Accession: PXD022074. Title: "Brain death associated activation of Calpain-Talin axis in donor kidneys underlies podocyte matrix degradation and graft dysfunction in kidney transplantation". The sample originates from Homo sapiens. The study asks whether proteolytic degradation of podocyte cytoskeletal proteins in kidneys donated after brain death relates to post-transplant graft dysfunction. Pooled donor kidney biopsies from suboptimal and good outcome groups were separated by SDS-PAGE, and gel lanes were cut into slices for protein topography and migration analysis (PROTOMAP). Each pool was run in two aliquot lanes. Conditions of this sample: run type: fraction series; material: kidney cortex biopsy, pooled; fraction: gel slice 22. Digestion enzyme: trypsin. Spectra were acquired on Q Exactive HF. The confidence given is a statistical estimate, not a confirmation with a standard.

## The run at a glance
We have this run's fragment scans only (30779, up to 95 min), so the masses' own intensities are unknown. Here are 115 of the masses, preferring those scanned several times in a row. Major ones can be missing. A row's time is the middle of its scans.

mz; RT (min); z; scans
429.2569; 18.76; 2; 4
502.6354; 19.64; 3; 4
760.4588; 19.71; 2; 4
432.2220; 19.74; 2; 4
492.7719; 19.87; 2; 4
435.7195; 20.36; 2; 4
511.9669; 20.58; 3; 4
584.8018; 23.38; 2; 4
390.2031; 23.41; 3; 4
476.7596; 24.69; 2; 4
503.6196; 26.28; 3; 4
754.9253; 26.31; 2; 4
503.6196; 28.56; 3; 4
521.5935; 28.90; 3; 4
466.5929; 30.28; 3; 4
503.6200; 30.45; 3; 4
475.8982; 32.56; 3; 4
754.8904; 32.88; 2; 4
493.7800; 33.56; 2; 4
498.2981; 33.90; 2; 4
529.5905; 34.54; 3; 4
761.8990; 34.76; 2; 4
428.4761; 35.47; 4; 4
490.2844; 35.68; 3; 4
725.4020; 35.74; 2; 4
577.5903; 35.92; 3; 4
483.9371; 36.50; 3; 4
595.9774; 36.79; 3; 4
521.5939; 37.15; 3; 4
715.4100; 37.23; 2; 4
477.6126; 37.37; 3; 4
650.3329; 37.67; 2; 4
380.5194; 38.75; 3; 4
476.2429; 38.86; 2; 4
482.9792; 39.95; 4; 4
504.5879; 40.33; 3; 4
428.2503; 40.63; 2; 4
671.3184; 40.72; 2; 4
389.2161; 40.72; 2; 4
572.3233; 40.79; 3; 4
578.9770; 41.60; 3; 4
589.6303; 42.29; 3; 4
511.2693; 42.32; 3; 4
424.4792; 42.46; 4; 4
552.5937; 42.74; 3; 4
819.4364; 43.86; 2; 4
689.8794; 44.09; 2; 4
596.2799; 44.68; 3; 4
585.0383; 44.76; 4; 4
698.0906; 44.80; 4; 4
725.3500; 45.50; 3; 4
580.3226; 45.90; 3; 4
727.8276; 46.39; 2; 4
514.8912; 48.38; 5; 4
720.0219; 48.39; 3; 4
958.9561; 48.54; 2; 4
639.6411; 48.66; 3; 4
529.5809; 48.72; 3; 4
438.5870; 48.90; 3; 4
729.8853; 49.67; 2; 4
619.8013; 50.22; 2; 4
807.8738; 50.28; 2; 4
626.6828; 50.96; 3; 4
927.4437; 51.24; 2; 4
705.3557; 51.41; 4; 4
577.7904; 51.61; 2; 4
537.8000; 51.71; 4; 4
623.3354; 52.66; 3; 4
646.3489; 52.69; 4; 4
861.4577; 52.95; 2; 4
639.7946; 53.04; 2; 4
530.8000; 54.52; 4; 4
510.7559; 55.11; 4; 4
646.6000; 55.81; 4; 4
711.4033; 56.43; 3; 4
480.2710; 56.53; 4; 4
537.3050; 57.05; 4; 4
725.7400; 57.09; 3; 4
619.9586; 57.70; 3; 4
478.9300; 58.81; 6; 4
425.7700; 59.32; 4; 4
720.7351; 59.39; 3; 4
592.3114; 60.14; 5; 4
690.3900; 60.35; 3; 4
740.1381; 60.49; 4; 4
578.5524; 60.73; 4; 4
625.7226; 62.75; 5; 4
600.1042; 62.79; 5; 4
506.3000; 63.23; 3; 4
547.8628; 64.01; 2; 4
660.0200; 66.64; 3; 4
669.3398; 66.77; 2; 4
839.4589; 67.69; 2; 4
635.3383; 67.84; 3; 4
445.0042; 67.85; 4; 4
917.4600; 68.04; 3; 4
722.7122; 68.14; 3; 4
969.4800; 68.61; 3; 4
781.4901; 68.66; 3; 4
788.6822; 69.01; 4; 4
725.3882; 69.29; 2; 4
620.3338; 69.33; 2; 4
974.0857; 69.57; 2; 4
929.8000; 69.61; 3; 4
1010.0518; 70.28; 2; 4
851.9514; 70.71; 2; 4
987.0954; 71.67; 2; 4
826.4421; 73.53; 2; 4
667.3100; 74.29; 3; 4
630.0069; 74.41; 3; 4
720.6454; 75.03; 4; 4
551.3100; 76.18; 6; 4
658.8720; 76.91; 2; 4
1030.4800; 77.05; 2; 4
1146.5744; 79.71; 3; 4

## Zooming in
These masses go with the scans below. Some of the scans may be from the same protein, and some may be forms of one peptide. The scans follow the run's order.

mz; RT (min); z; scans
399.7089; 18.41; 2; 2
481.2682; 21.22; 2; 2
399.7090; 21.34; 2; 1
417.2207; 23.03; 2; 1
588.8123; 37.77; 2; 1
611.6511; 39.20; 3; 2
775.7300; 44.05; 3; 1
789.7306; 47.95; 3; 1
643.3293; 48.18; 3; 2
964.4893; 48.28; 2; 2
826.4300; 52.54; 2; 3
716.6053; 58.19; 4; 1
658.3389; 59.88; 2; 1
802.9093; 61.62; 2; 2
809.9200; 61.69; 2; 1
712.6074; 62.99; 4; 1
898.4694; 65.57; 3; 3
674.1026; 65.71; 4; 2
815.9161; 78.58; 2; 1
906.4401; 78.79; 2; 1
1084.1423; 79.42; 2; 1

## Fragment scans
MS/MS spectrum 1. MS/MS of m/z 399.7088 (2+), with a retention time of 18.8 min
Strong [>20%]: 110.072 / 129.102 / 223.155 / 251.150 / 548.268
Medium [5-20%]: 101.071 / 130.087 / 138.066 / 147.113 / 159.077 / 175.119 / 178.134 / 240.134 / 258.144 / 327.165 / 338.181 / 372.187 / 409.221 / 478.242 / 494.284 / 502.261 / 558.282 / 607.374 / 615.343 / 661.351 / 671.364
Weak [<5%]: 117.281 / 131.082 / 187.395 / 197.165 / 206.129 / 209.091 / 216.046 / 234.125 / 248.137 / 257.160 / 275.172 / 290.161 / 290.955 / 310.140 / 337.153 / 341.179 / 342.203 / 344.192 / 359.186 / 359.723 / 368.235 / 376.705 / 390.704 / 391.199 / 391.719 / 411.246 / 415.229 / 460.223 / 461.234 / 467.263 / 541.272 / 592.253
Peptide call: HLSEGQK, 98%
Source protein: ATP-binding cassette sub-family A member 6 (ABCA6, Q8N139)
Peak identities:
147.113: y1
275.172: y2
461.234: y4
548.268: y5
661.351: y6
251.150: b2
338.181: b3
129.102: y1-H2O
130.087: y1-NH3
257.160: y2-H2O
258.144: y2-NH3
223.155: a2
390.704: p-H2O++
391.199: p-NH3++
101.071: imm Q
110.072: imm H

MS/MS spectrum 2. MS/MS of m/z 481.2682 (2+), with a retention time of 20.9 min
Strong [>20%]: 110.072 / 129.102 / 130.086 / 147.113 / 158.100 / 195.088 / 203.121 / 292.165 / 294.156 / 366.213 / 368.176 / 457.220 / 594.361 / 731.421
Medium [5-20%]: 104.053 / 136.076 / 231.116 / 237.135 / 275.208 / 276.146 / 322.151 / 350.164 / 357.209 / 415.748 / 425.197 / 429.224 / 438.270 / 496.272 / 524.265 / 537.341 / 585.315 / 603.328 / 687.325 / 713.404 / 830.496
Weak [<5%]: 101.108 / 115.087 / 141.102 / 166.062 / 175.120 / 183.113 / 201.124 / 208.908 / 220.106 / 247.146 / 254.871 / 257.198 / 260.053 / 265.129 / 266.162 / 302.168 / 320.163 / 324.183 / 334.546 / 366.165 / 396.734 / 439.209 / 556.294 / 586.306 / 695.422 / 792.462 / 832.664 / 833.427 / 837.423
Peptide call: MVHGVYKK, 99%
Source protein: NADH dehydrogenase [ubiquinone] 1 beta subcomplex subunit 6 (NDUFB6, O95139)
Peak identities:
147.113: y1
275.208: y2
438.270: y3
537.341: y4
594.361: y5
731.421: y6
366.213: y6++
830.496: y7
415.748: y7++
231.116: b2
368.176: b3
425.197: b4
524.265: b5
687.325: b6
129.102: y1-H2O
130.086: y1-NH3
257.198: y2-H2O
350.164: b3-H2O
203.121: a2
496.272: a5
195.088: HG internal
237.135: VH internal
292.165: YK internal
294.156: VHG internal
320.163: GVY internal
457.220: HGVY internal
101.108: imm K
104.053: imm M
110.072: imm H
136.076: imm Y

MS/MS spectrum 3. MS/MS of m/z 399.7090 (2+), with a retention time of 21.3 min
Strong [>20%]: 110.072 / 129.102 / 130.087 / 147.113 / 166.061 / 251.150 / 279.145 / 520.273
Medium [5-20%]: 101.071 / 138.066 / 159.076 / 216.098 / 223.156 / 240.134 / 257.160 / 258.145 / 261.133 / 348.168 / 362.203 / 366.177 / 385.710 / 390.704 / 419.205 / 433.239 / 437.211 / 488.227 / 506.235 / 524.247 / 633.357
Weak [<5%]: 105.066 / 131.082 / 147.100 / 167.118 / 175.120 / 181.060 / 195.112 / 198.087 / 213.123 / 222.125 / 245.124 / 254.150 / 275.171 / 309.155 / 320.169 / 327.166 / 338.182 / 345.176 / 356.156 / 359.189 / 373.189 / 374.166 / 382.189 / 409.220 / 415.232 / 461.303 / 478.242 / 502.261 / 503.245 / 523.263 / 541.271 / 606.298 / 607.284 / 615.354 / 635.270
The same precursor as scan 1, but 3 min later. The peaks in common include that scan's b2, b3, y1 and y2.
Peptide call: HLSEGQK, 80% / something unlisted, 20%
Source protein: ATP-binding cassette sub-family A member 6 (ABCA6, Q8N139), if the peptide is right
Peak identities:
147.113: y1
275.171: y2
251.150: b2
338.182: b3
524.247: b5
129.102: y1-H2O
130.087: y1-NH3
257.160: y2-H2O
258.145: y2-NH3
320.169: b3-H2O
506.235: b5-H2O
223.156: a2
390.704: p-H2O++
101.071: imm Q
110.072: imm H

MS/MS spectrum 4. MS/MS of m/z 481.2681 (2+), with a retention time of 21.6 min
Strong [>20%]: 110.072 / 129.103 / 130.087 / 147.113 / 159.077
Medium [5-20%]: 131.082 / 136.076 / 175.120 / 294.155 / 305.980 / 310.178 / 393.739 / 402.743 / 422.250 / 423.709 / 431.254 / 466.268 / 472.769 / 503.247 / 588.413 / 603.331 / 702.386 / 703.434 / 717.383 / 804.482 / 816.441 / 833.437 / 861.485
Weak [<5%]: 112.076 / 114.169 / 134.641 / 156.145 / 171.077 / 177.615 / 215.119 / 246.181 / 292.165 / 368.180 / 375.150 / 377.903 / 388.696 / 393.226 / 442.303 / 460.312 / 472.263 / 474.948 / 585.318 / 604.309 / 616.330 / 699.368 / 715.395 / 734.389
Peptide call: KMVHGVYK, 99%
Source protein: NADH dehydrogenase [ubiquinone] 1 beta subcomplex subunit 6 (NDUFB6, O95139)
Peak identities:
147.113: y1
310.178: y2
466.268: y4
603.331: y5
702.386: y6
833.437: y7
129.103: y1-H2O
130.087: y1-NH3
292.165: y2-H2O
472.263: p-H2O++
294.155: VHG internal
393.226: VHGV internal
110.072: imm H
136.076: imm Y
Likely also present: TGTDKTLVK (2+), giving b2 159.077, y2 246.181, b4 375.150, y4 460.312, b5 503.247, y5 588.413, y6 703.434, b7 717.383, y7 804.482

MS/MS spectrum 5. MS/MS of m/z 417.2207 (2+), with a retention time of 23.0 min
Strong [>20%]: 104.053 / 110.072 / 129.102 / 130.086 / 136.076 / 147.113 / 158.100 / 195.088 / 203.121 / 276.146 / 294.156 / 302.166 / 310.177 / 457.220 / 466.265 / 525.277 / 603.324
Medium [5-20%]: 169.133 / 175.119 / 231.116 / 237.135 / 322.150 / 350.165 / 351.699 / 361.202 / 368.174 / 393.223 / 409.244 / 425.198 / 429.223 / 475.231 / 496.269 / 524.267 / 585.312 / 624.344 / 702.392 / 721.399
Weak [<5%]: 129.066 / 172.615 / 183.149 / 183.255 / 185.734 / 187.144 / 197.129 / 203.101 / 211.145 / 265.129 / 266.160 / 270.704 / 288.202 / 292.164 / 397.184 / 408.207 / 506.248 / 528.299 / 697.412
Relative to scan 4, this peptide measures about 128.09 Da lighter. The peaks in common include that scan's y1, y2, y4, y5 and y6.
Peptide call: MVHGVYK, 99%
Source protein: NADH dehydrogenase [ubiquinone] 1 beta subcomplex subunit 6 (NDUFB6, O95139)
Peak identities:
147.113: y1
310.177: y2
409.244: y3
466.265: y4
603.324: y5
302.166: y5++
702.392: y6
351.699: y6++
231.116: b2
368.174: b3
425.198: b4
524.267: b5
129.102: y1-H2O
130.086: y1-NH3
292.164: y2-H2O
350.165: b3-H2O
203.121: a2
496.269: a5
195.088: HG internal
237.135: VH internal
294.156: VHG internal
393.223: VHGV internal
457.220: HGVY internal
104.053: imm M
110.072: imm H
136.076: imm Y

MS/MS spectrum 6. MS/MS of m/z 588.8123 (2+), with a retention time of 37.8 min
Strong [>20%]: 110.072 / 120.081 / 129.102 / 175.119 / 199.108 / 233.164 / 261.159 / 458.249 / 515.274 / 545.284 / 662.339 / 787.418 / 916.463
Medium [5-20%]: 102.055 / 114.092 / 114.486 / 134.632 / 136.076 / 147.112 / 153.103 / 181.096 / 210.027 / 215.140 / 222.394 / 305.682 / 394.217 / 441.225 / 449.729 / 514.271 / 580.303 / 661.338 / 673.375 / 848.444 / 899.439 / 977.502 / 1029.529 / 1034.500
Peptide call: FLENKSPWR, 99%
Source protein: NADH dehydrogenase [ubiquinone] 1 beta subcomplex subunit 6 (NDUFB6, O95139)
Peak identities:
175.119: y1
458.249: y3
545.284: y4
673.375: y5
787.418: y6
394.217: y6++
916.463: y7
515.274: y8++
261.159: b2
441.225: y3-NH3
899.439: y7-NH3
449.729: y7-H2O++
233.164: a2
580.303: p-NH3++
102.055: imm E
120.081: imm F

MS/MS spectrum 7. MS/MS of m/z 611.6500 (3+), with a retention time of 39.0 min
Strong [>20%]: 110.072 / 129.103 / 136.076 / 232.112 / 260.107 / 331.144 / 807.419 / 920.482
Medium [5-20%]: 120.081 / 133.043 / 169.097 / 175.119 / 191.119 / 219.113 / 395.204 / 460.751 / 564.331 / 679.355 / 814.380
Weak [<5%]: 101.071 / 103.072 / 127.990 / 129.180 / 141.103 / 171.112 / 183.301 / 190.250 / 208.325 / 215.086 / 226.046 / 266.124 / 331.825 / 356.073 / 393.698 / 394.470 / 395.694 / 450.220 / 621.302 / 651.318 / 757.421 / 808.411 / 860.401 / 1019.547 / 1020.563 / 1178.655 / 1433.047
Peptide call: TNHQGIYVLQDNKFR, 99%
Source protein: Trafficking protein particle complex subunit 6B (TRAPPC6B, Q86SZ2)
Peak identities:
175.119: y1
564.331: y4
679.355: y5
807.419: y6
920.482: y7
460.751: y7++
1019.547: y8
651.318: b6
814.380: b7
395.204: y6-H2O++
395.694: y6-NH3++
101.071: imm Q
110.072: imm H
120.081: imm F
136.076: imm Y

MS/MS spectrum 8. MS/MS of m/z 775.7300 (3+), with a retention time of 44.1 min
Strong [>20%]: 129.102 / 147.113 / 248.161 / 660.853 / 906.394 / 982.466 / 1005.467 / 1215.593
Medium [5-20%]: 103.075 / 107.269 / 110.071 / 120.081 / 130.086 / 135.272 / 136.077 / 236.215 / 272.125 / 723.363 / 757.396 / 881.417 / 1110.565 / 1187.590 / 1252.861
Peptide call: AAFERESDVPLKTEEFEVTK, 90%
Source protein: Myeloid-derived growth factor (MYDGF, Q969H8)
Peak identities:
147.113: y1
248.161: y2
881.417: y7
982.466: y8
1110.565: y9
660.853: y11++
906.394: b8
1005.467: b9
1215.593: b11
129.102: y1-H2O
130.086: y1-NH3
120.081: imm F

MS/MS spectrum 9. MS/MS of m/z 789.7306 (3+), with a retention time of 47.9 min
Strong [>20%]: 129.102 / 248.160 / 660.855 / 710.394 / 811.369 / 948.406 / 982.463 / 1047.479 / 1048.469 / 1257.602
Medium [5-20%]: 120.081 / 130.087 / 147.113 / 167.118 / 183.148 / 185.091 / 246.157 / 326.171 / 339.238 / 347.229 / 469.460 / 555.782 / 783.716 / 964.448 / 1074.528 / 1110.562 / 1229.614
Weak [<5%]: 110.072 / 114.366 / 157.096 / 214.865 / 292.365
Peptide call: [Acetyl]-AAFERESDVPLKTEEFEVTK, 35% / something unlisted, 65%
Source protein: Myeloid-derived growth factor (MYDGF, Q969H8), if the peptide is right
Peak identities:
147.113: y1
248.160: y2
347.229: y3
982.463: y8
1110.562: y9
555.782: y9++
660.855: y11++
710.394: y12++
185.091: b2
948.406: b8
1047.479: b9
1257.602: b11
129.102: y1-H2O
130.087: y1-NH3
964.448: y8-H2O
157.096: a2
1229.614: a11
783.716: p-H2O+++
339.238: PLK internal
120.081: imm F

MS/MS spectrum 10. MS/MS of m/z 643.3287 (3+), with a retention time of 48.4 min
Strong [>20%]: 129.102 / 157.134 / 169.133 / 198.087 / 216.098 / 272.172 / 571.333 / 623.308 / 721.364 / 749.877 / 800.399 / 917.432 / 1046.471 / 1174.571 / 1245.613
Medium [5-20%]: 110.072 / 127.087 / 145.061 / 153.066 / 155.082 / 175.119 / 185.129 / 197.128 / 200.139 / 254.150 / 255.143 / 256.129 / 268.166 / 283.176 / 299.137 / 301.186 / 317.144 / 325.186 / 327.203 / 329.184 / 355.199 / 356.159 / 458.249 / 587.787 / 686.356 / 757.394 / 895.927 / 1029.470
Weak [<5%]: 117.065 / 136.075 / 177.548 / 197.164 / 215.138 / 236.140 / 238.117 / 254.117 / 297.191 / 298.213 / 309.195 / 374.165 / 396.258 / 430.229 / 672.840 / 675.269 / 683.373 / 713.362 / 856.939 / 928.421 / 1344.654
Peptide call: GSAITGPVAKEC[Carbamidomethyl]ADLWPR, 99%
Source protein: Large ribosomal subunit protein uL14 (RPL23, P62829)
Peak identities:
175.119: y1
272.172: y2
458.249: y3
571.333: y4
686.356: y5
757.394: y6
917.432: y7
1046.471: y8
1174.571: y9
587.787: y9++
1245.613: y10
623.308: y10++
1344.654: y11
672.840: y11++
721.364: y12++
749.877: y13++
800.399: y14++
856.939: y15++
145.061: b2
216.098: b3
329.184: b4
430.229: b5
683.373: b8
255.143: y2-NH3
198.087: b3-H2O
117.065: a2
301.186: a4
127.087: GP-CO internal
155.082: GP internal
157.134: AI-CO internal
169.133: PV-CO internal
185.129: AI internal
197.128: PV internal
200.139: AK internal
215.138: IT internal
238.117: TGP-H2O internal
254.150: GPV internal
256.129: TGP internal
268.166: PVA internal
325.186: GPVA internal
355.199: TGPV internal
396.258: PVAK internal

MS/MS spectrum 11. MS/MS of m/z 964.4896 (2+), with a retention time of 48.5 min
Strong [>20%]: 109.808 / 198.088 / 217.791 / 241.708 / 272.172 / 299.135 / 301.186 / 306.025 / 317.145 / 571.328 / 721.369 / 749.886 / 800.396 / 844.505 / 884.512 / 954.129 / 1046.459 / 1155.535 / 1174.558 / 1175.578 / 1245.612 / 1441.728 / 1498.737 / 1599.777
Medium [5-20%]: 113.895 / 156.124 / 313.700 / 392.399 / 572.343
The same neutral mass as scan 10, at another charge and at about the same time. The peaks in common include that scan's y2, y4, y8, y9, y10, y12++, y13++ and y14++.
Peptide call: GSAITGPVAKEC[Carbamidomethyl]ADLWPR, 90%
Source protein: Large ribosomal subunit protein uL14 (RPL23, P62829)
Peak identities:
272.172: y2
571.328: y4
1046.459: y8
1174.558: y9
1245.612: y10
1441.728: y12
721.369: y12++
1498.737: y13
749.886: y13++
1599.777: y14
800.396: y14++
198.088: b3-H2O

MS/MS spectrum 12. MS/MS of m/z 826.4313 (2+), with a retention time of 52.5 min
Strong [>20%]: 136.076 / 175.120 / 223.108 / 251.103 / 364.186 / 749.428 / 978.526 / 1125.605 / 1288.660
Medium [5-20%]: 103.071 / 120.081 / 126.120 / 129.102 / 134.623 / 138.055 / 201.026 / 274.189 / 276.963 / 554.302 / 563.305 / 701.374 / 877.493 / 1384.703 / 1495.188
Peptide call: SYLYFTQFKAEVR, 99%
Source protein: Myeloid-derived growth factor (MYDGF, Q969H8)
Peak identities:
175.120: y1
274.189: y2
749.428: y6
877.493: y7
978.526: y8
1125.605: y9
563.305: y9++
1288.660: y10
701.374: y11++
251.103: b2
364.186: b3
554.302: y9-H2O++
1384.703: y11-NH3
223.108: a2
120.081: imm F
136.076: imm Y

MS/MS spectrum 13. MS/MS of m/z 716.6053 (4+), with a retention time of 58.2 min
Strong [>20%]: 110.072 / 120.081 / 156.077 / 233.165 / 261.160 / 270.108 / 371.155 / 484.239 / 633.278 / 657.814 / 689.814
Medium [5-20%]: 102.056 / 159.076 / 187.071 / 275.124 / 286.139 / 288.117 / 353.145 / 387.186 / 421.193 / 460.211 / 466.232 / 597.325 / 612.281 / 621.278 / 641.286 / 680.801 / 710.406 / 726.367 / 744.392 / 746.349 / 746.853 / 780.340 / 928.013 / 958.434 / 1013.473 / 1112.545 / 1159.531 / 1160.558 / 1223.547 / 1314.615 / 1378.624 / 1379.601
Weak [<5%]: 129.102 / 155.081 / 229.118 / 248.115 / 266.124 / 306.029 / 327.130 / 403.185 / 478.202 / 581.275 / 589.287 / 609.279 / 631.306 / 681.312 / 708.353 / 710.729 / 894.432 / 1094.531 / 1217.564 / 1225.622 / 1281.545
Peptide call: IFPGDTILETGEVIPPM[Oxidation]KEFPDQHH, 90%
Source protein: NADH dehydrogenase [ubiquinone] 1 beta subcomplex subunit 6 (NDUFB6, O95139)
Peak identities:
156.077: y1
421.193: y3
633.278: y5
780.340: y6
641.286: y10++
1378.624: y11
689.814: y11++
460.211: y11+++
746.349: y12++
261.160: b2
631.306: b6
744.392: b7
275.124: y2-H2O
403.185: y3-H2O
1217.564: y10-CH4SO
1314.615: y11-CH4SO
657.814: y11-CH4SO++
680.801: y11-H2O++
233.165: a2
155.081: PG internal
159.076: TG internal
187.071: GE internal
229.118: EV internal
266.124: QH internal
270.108: PGD internal
286.139: GEV internal
288.117: ETG internal
371.155: PGDT internal
387.186: GDTI internal
478.202: PDQH internal
484.239: PGDTI internal
597.325: PGDTIL internal
102.056: imm E
110.072: imm H
120.081: imm F
746.853: y12++ isotope

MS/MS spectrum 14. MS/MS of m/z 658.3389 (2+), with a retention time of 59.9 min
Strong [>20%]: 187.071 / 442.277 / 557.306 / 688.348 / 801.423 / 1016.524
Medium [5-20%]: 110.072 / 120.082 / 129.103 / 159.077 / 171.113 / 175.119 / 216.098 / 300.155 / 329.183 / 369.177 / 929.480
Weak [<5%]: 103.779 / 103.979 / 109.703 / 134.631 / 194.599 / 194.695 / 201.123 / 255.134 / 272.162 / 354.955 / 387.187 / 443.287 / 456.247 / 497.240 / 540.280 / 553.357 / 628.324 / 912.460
Peptide call: TVADLQRDNQR, 98%
Source protein: Smoothelin-like protein 2 (SMTNL2, Q2TAL5)
Peak identities:
175.119: y1
688.348: y5
929.480: y7
201.123: b2
272.162: b3
387.187: b4
628.324: b6
912.460: y7-NH3
456.247: y7-H2O++
369.177: b4-H2O
300.155: ADL internal

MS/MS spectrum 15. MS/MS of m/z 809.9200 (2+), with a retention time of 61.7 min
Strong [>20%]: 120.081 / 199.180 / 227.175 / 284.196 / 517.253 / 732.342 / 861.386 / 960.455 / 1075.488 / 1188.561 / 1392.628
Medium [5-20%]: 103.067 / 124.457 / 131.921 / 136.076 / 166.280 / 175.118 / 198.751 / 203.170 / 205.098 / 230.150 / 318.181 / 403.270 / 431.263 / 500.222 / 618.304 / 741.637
Peptide call: LLGFLDVENTPC[Propionamide]AR, 70% / something unlisted, 30%
Source protein: Cytochrome c oxidase assembly protein COX20, mitochondrial (COX20, Q5RI15), if the peptide is right
Peak identities:
175.118: y1
517.253: y4
618.304: y5
732.342: y6
861.386: y7
960.455: y8
1075.488: y9
1188.561: y10
227.175: b2
284.196: b3
431.263: b4
500.222: y4-NH3
199.180: a2
403.270: a4
205.098: GF internal
318.181: LGF internal
120.081: imm F

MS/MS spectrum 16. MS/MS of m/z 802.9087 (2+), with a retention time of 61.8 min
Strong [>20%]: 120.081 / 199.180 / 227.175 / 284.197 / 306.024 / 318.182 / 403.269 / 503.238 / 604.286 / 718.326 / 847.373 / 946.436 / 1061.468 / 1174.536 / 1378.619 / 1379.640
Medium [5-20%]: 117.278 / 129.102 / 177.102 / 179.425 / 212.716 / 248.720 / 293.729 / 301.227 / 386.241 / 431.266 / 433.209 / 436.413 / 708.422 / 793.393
Peptide call: LLGFLDVENTPC[Carbamidomethyl]AR, 99%
Source protein: Cytochrome c oxidase assembly protein COX20, mitochondrial (COX20, Q5RI15)
Peak identities:
503.238: y4
604.286: y5
718.326: y6
847.373: y7
946.436: y8
1061.468: y9
227.175: b2
284.197: b3
431.266: b4
199.180: a2
403.269: a4
318.182: LGF internal
433.209: GFLD internal
120.081: imm F

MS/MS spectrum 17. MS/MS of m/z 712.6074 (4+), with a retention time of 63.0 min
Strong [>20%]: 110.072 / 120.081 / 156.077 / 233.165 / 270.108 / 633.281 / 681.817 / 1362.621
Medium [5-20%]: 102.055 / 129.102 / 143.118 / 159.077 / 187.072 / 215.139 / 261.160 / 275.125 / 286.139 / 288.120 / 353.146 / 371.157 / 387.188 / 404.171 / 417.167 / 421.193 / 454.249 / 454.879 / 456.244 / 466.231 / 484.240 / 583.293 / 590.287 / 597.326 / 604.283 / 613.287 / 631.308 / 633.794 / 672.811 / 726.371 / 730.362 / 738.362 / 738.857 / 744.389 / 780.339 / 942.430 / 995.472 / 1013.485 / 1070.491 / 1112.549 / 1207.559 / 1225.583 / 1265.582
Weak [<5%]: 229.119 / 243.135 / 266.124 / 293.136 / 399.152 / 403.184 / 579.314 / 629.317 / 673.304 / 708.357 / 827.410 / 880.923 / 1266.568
Compared with scan 13, the neutral mass is about 15.99 Da lighter. Recurring here: that scan's b2, b6, b7, y1, y3, y5 and y6. Shifted by that mass, divided by the ion's charge: that scan's y11 to 1362.621, y11++ to 681.817, y11+++ to 454.879, y12++ to 738.362.
Peptide call: IFPGDTILETGEVIPPMKEFPDQHH, 99%
Source protein: NADH dehydrogenase [ubiquinone] 1 beta subcomplex subunit 6 (NDUFB6, O95139)
Peak identities:
156.077: y1
293.136: y2
421.193: y3
633.281: y5
780.339: y6
1265.582: y10
1362.621: y11
681.817: y11++
454.879: y11+++
738.362: y12++
880.923: y15++
261.160: b2
631.308: b6
744.389: b7
275.125: y2-H2O
403.184: y3-H2O
404.171: y3-NH3
672.811: y11-H2O++
673.304: y11-NH3++
726.371: b7-H2O
233.165: a2
708.357: p-NH3++++
159.077: TG internal
187.072: GE internal
215.139: TI internal
229.119: EV internal
243.135: LE internal
266.124: QH internal
270.108: PGD internal
286.139: GEV internal
288.120: ETG internal
371.157: PGDT internal
387.188: GDTI internal
454.249: PPMK internal
484.240: PGDTI internal
583.293: PPMKE internal
597.326: PGDTIL internal
730.362: PPMKEF internal
102.055: imm E
110.072: imm H
120.081: imm F
738.857: y12++ isotope

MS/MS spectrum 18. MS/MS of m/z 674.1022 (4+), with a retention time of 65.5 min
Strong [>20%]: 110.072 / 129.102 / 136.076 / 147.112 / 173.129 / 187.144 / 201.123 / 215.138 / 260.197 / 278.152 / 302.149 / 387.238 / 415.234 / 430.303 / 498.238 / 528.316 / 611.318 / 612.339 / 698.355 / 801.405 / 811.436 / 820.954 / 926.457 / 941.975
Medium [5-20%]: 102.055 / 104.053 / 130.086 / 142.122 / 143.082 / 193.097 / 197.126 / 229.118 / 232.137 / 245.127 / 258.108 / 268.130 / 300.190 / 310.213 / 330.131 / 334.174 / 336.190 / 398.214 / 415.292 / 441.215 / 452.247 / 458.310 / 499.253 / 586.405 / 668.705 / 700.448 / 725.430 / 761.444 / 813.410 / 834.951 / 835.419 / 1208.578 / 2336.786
Peptide call: LTLFHIEQGKTVEEAADLSLGYMK, 99%
Source protein: Isoaspartyl peptidase/L-asparaginase (ASRGL1, Q7L266)
Peak identities:
147.112: y1
278.152: y2
441.215: y3
498.238: y4
611.318: y5
698.355: y6
811.436: y7
926.457: y8
499.253: y9++
215.138: b2
612.339: b5
725.430: b6
941.975: b17++
129.102: y1-H2O
130.086: y1-NH3
197.126: b2-H2O
310.213: b3-H2O
187.144: a2
143.082: AA internal
173.129: TV-CO internal
201.123: TV internal
229.118: VE internal
258.108: EQ internal
330.131: EEA internal
334.174: LGY internal
102.055: imm E
104.053: imm M
110.072: imm H
136.076: imm Y

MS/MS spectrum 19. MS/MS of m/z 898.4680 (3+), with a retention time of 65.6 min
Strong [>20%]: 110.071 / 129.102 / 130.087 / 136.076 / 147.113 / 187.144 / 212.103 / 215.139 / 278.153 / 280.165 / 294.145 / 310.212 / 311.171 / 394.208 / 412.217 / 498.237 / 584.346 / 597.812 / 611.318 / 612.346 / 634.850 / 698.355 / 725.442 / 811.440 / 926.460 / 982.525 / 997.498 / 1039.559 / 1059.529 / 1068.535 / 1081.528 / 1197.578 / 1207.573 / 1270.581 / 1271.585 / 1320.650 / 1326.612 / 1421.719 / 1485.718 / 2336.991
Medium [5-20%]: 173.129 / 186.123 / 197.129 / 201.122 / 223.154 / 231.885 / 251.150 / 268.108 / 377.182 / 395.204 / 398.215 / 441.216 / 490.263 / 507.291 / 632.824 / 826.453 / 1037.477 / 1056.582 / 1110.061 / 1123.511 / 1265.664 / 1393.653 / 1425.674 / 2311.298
Same neutral mass as scan 18, at another charge and at about the same time. The peaks in common include scan 18's y1, y2, y3, y4, y5, y6, y7 and y8.
Peptide call: LTLFHIEQGKTVEEAADLSLGYMK, 99%
Source protein: Isoaspartyl peptidase/L-asparaginase (ASRGL1, Q7L266)
Peak identities:
147.113: y1
278.153: y2
441.216: y3
498.237: y4
611.318: y5
698.355: y6
811.440: y7
926.460: y8
997.498: y9
1068.535: y10
1197.578: y11
1326.612: y12
1425.674: y13
1110.061: y20++
215.139: b2
612.346: b5
725.442: b6
982.525: b8
1039.559: b9
634.850: b11++
129.102: y1-H2O
130.087: y1-NH3
197.129: b2-H2O
310.212: b3-H2O
187.144: a2
173.129: TV-CO internal
186.123: GK internal
201.122: TV internal
223.154: HI-CO internal
251.150: HI internal
398.215: LFH internal
110.071: imm H
136.076: imm Y

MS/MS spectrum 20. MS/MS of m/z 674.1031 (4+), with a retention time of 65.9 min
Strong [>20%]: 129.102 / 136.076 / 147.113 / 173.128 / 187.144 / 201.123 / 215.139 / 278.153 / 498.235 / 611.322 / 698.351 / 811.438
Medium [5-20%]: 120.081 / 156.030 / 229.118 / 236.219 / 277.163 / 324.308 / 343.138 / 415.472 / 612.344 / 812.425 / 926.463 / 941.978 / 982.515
The same neutral mass as scan 19, in a different charge state and at about the same time. The peaks in common include that scan's b5, y1, y2, y4, y5, y6, y7 and y8.
Peptide call: LTLFHIEQGKTVEEAADLSLGYMK, 90%
Source protein: Isoaspartyl peptidase/L-asparaginase (ASRGL1, Q7L266)
Peak identities:
147.113: y1
278.153: y2
498.235: y4
611.322: y5
698.351: y6
811.438: y7
926.463: y8
215.139: b2
612.344: b5
941.978: b17++
129.102: y1-H2O
187.144: a2
173.128: TV-CO internal
201.123: TV internal
229.118: VE internal
120.081: imm F
136.076: imm Y

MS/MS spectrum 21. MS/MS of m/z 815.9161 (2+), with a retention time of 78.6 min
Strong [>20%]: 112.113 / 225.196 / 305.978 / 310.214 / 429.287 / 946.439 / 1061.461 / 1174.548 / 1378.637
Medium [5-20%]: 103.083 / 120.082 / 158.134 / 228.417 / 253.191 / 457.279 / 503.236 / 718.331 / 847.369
Relative to scan 16, this peptide measures about 26.01 Da heavier. The peaks in common include scan 16's y4, y6, y7, y8 and y9. Shifted by that mass: scan 16's b2 to 253.191, b3 to 310.214, b4 to 457.279.
Peptide call: [Delta:H(2)C(2)]-LLGFLDVENTPC[Carbamidomethyl]AR, 80% / something unlisted, 20%
Source protein: Cytochrome c oxidase assembly protein COX20, mitochondrial (COX20, Q5RI15), if the peptide is right
Peak identities:
503.236: y4
718.331: y6
847.369: y7
946.439: y8
1061.461: y9
1174.548: y10
1378.637: y12
253.191: b2
310.214: b3
457.279: b4
112.113: a1
225.196: a2
429.287: a4
120.082: imm F

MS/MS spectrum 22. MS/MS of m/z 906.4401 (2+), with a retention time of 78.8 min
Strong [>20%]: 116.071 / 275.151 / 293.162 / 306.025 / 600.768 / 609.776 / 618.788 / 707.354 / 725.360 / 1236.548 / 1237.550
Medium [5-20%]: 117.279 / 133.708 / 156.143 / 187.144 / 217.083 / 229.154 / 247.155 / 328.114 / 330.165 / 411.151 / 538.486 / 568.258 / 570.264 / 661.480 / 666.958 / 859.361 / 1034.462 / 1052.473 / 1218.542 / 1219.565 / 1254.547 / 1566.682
Peptide call: [Acetyl]-LHFGIDPDDTTITDLP, 40% / something unlisted, 60%
Source protein: Isoaspartyl peptidase/L-asparaginase (ASRGL1, Q7L266), if the peptide is right
Peak identities:
116.071: y1
229.154: y2
293.162: b2
725.360: b6
1052.473: b9
1254.547: b11
275.151: b2-H2O
707.354: b6-H2O
1034.462: b9-H2O
568.258: b10-H2O++
1236.548: b11-H2O
618.788: b11-H2O++
217.083: DT internal
328.114: DPD internal
330.165: ITD internal
1237.550: b11-H2O isotope

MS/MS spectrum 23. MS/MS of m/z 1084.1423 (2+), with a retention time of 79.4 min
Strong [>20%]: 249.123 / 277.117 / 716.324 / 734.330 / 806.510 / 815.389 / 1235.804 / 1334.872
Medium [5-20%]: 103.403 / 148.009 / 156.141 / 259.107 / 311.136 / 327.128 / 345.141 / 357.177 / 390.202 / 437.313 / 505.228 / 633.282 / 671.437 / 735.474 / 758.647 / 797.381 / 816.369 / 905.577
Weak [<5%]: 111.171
Peptide call: [Acetyl]-AYLDQTVVPILLQGLAVLAK, 40% / something unlisted, 60%
Source protein: Protein dpy-30 homolog (DPY30, Q9C005), if the peptide is right
Peak identities:
671.437: y7
1235.804: y12
1334.872: y13
277.117: b2
390.202: b3
505.228: b4
633.282: b5
734.330: b6
259.107: b2-H2O
716.324: b6-H2O
815.389: b7-H2O
816.369: b7-NH3
249.123: a2
327.128: DQT-H2O internal
345.141: DQT internal
357.177: LDQ internal
437.313: PILL internal

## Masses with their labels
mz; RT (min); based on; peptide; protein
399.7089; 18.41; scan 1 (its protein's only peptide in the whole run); HLSEGQK; ABCA6 (rests on one peptide)
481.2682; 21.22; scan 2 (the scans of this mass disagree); MVHGVYKK; NDUFB6
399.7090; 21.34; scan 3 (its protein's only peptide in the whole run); HLSEGQK (uncertain); ABCA6, if the peptide is right (rests on one peptide)
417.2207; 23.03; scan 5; MVHGVYK; NDUFB6
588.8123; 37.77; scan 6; FLENKSPWR; NDUFB6
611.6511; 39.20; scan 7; TNHQGIYVLQDNKFR; TRAPPC6B
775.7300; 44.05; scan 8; AAFERESDVPLKTEEFEVTK; MYDGF
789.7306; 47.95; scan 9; [Acetyl]-AAFERESDVPLKTEEFEVTK (only a guess); MYDGF, if the peptide is right
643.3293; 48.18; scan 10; GSAITGPVAKEC[Carbamidomethyl]ADLWPR; RPL23
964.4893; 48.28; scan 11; GSAITGPVAKEC[Carbamidomethyl]ADLWPR; RPL23
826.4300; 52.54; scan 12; SYLYFTQFKAEVR; MYDGF
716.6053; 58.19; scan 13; IFPGDTILETGEVIPPM[Oxidation]KEFPDQHH; NDUFB6
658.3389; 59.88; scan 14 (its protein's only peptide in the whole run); TVADLQRDNQR; SMTNL2 (rests on one peptide)
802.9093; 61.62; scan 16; LLGFLDVENTPC[Carbamidomethyl]AR; COX20
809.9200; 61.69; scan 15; LLGFLDVENTPC[Propionamide]AR (uncertain); COX20, if the peptide is right
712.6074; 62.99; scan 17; IFPGDTILETGEVIPPMKEFPDQHH; NDUFB6
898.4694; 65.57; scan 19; LTLFHIEQGKTVEEAADLSLGYMK; ASRGL1
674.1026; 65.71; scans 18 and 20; LTLFHIEQGKTVEEAADLSLGYMK; ASRGL1
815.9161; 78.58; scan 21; [Delta:H(2)C(2)]-LLGFLDVENTPC[Carbamidomethyl]AR (uncertain); COX20, if the peptide is right
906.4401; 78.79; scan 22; [Acetyl]-LHFGIDPDDTTITDLP (only a guess); ASRGL1, if the peptide is right
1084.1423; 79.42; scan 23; [Acetyl]-AYLDQTVVPILLQGLAVLAK (only a guess); DPY30, if the peptide is right

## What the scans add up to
- Scans 2, 4, 5, 6, 13 and 17: 5 peptides of NADH dehydrogenase [ubiquinone] 1 beta subcomplex subunit 6 (NDUFB6, O95139). These scans cover residues 50-67 and 104-128 of its 128 residues.
- Scans 8 and 12: 2 peptides of Myeloid-derived growth factor (MYDGF, Q969H8). These scans cover residues 101-113 and 126-145 of its 173 residues. Scan 9 may belong here too.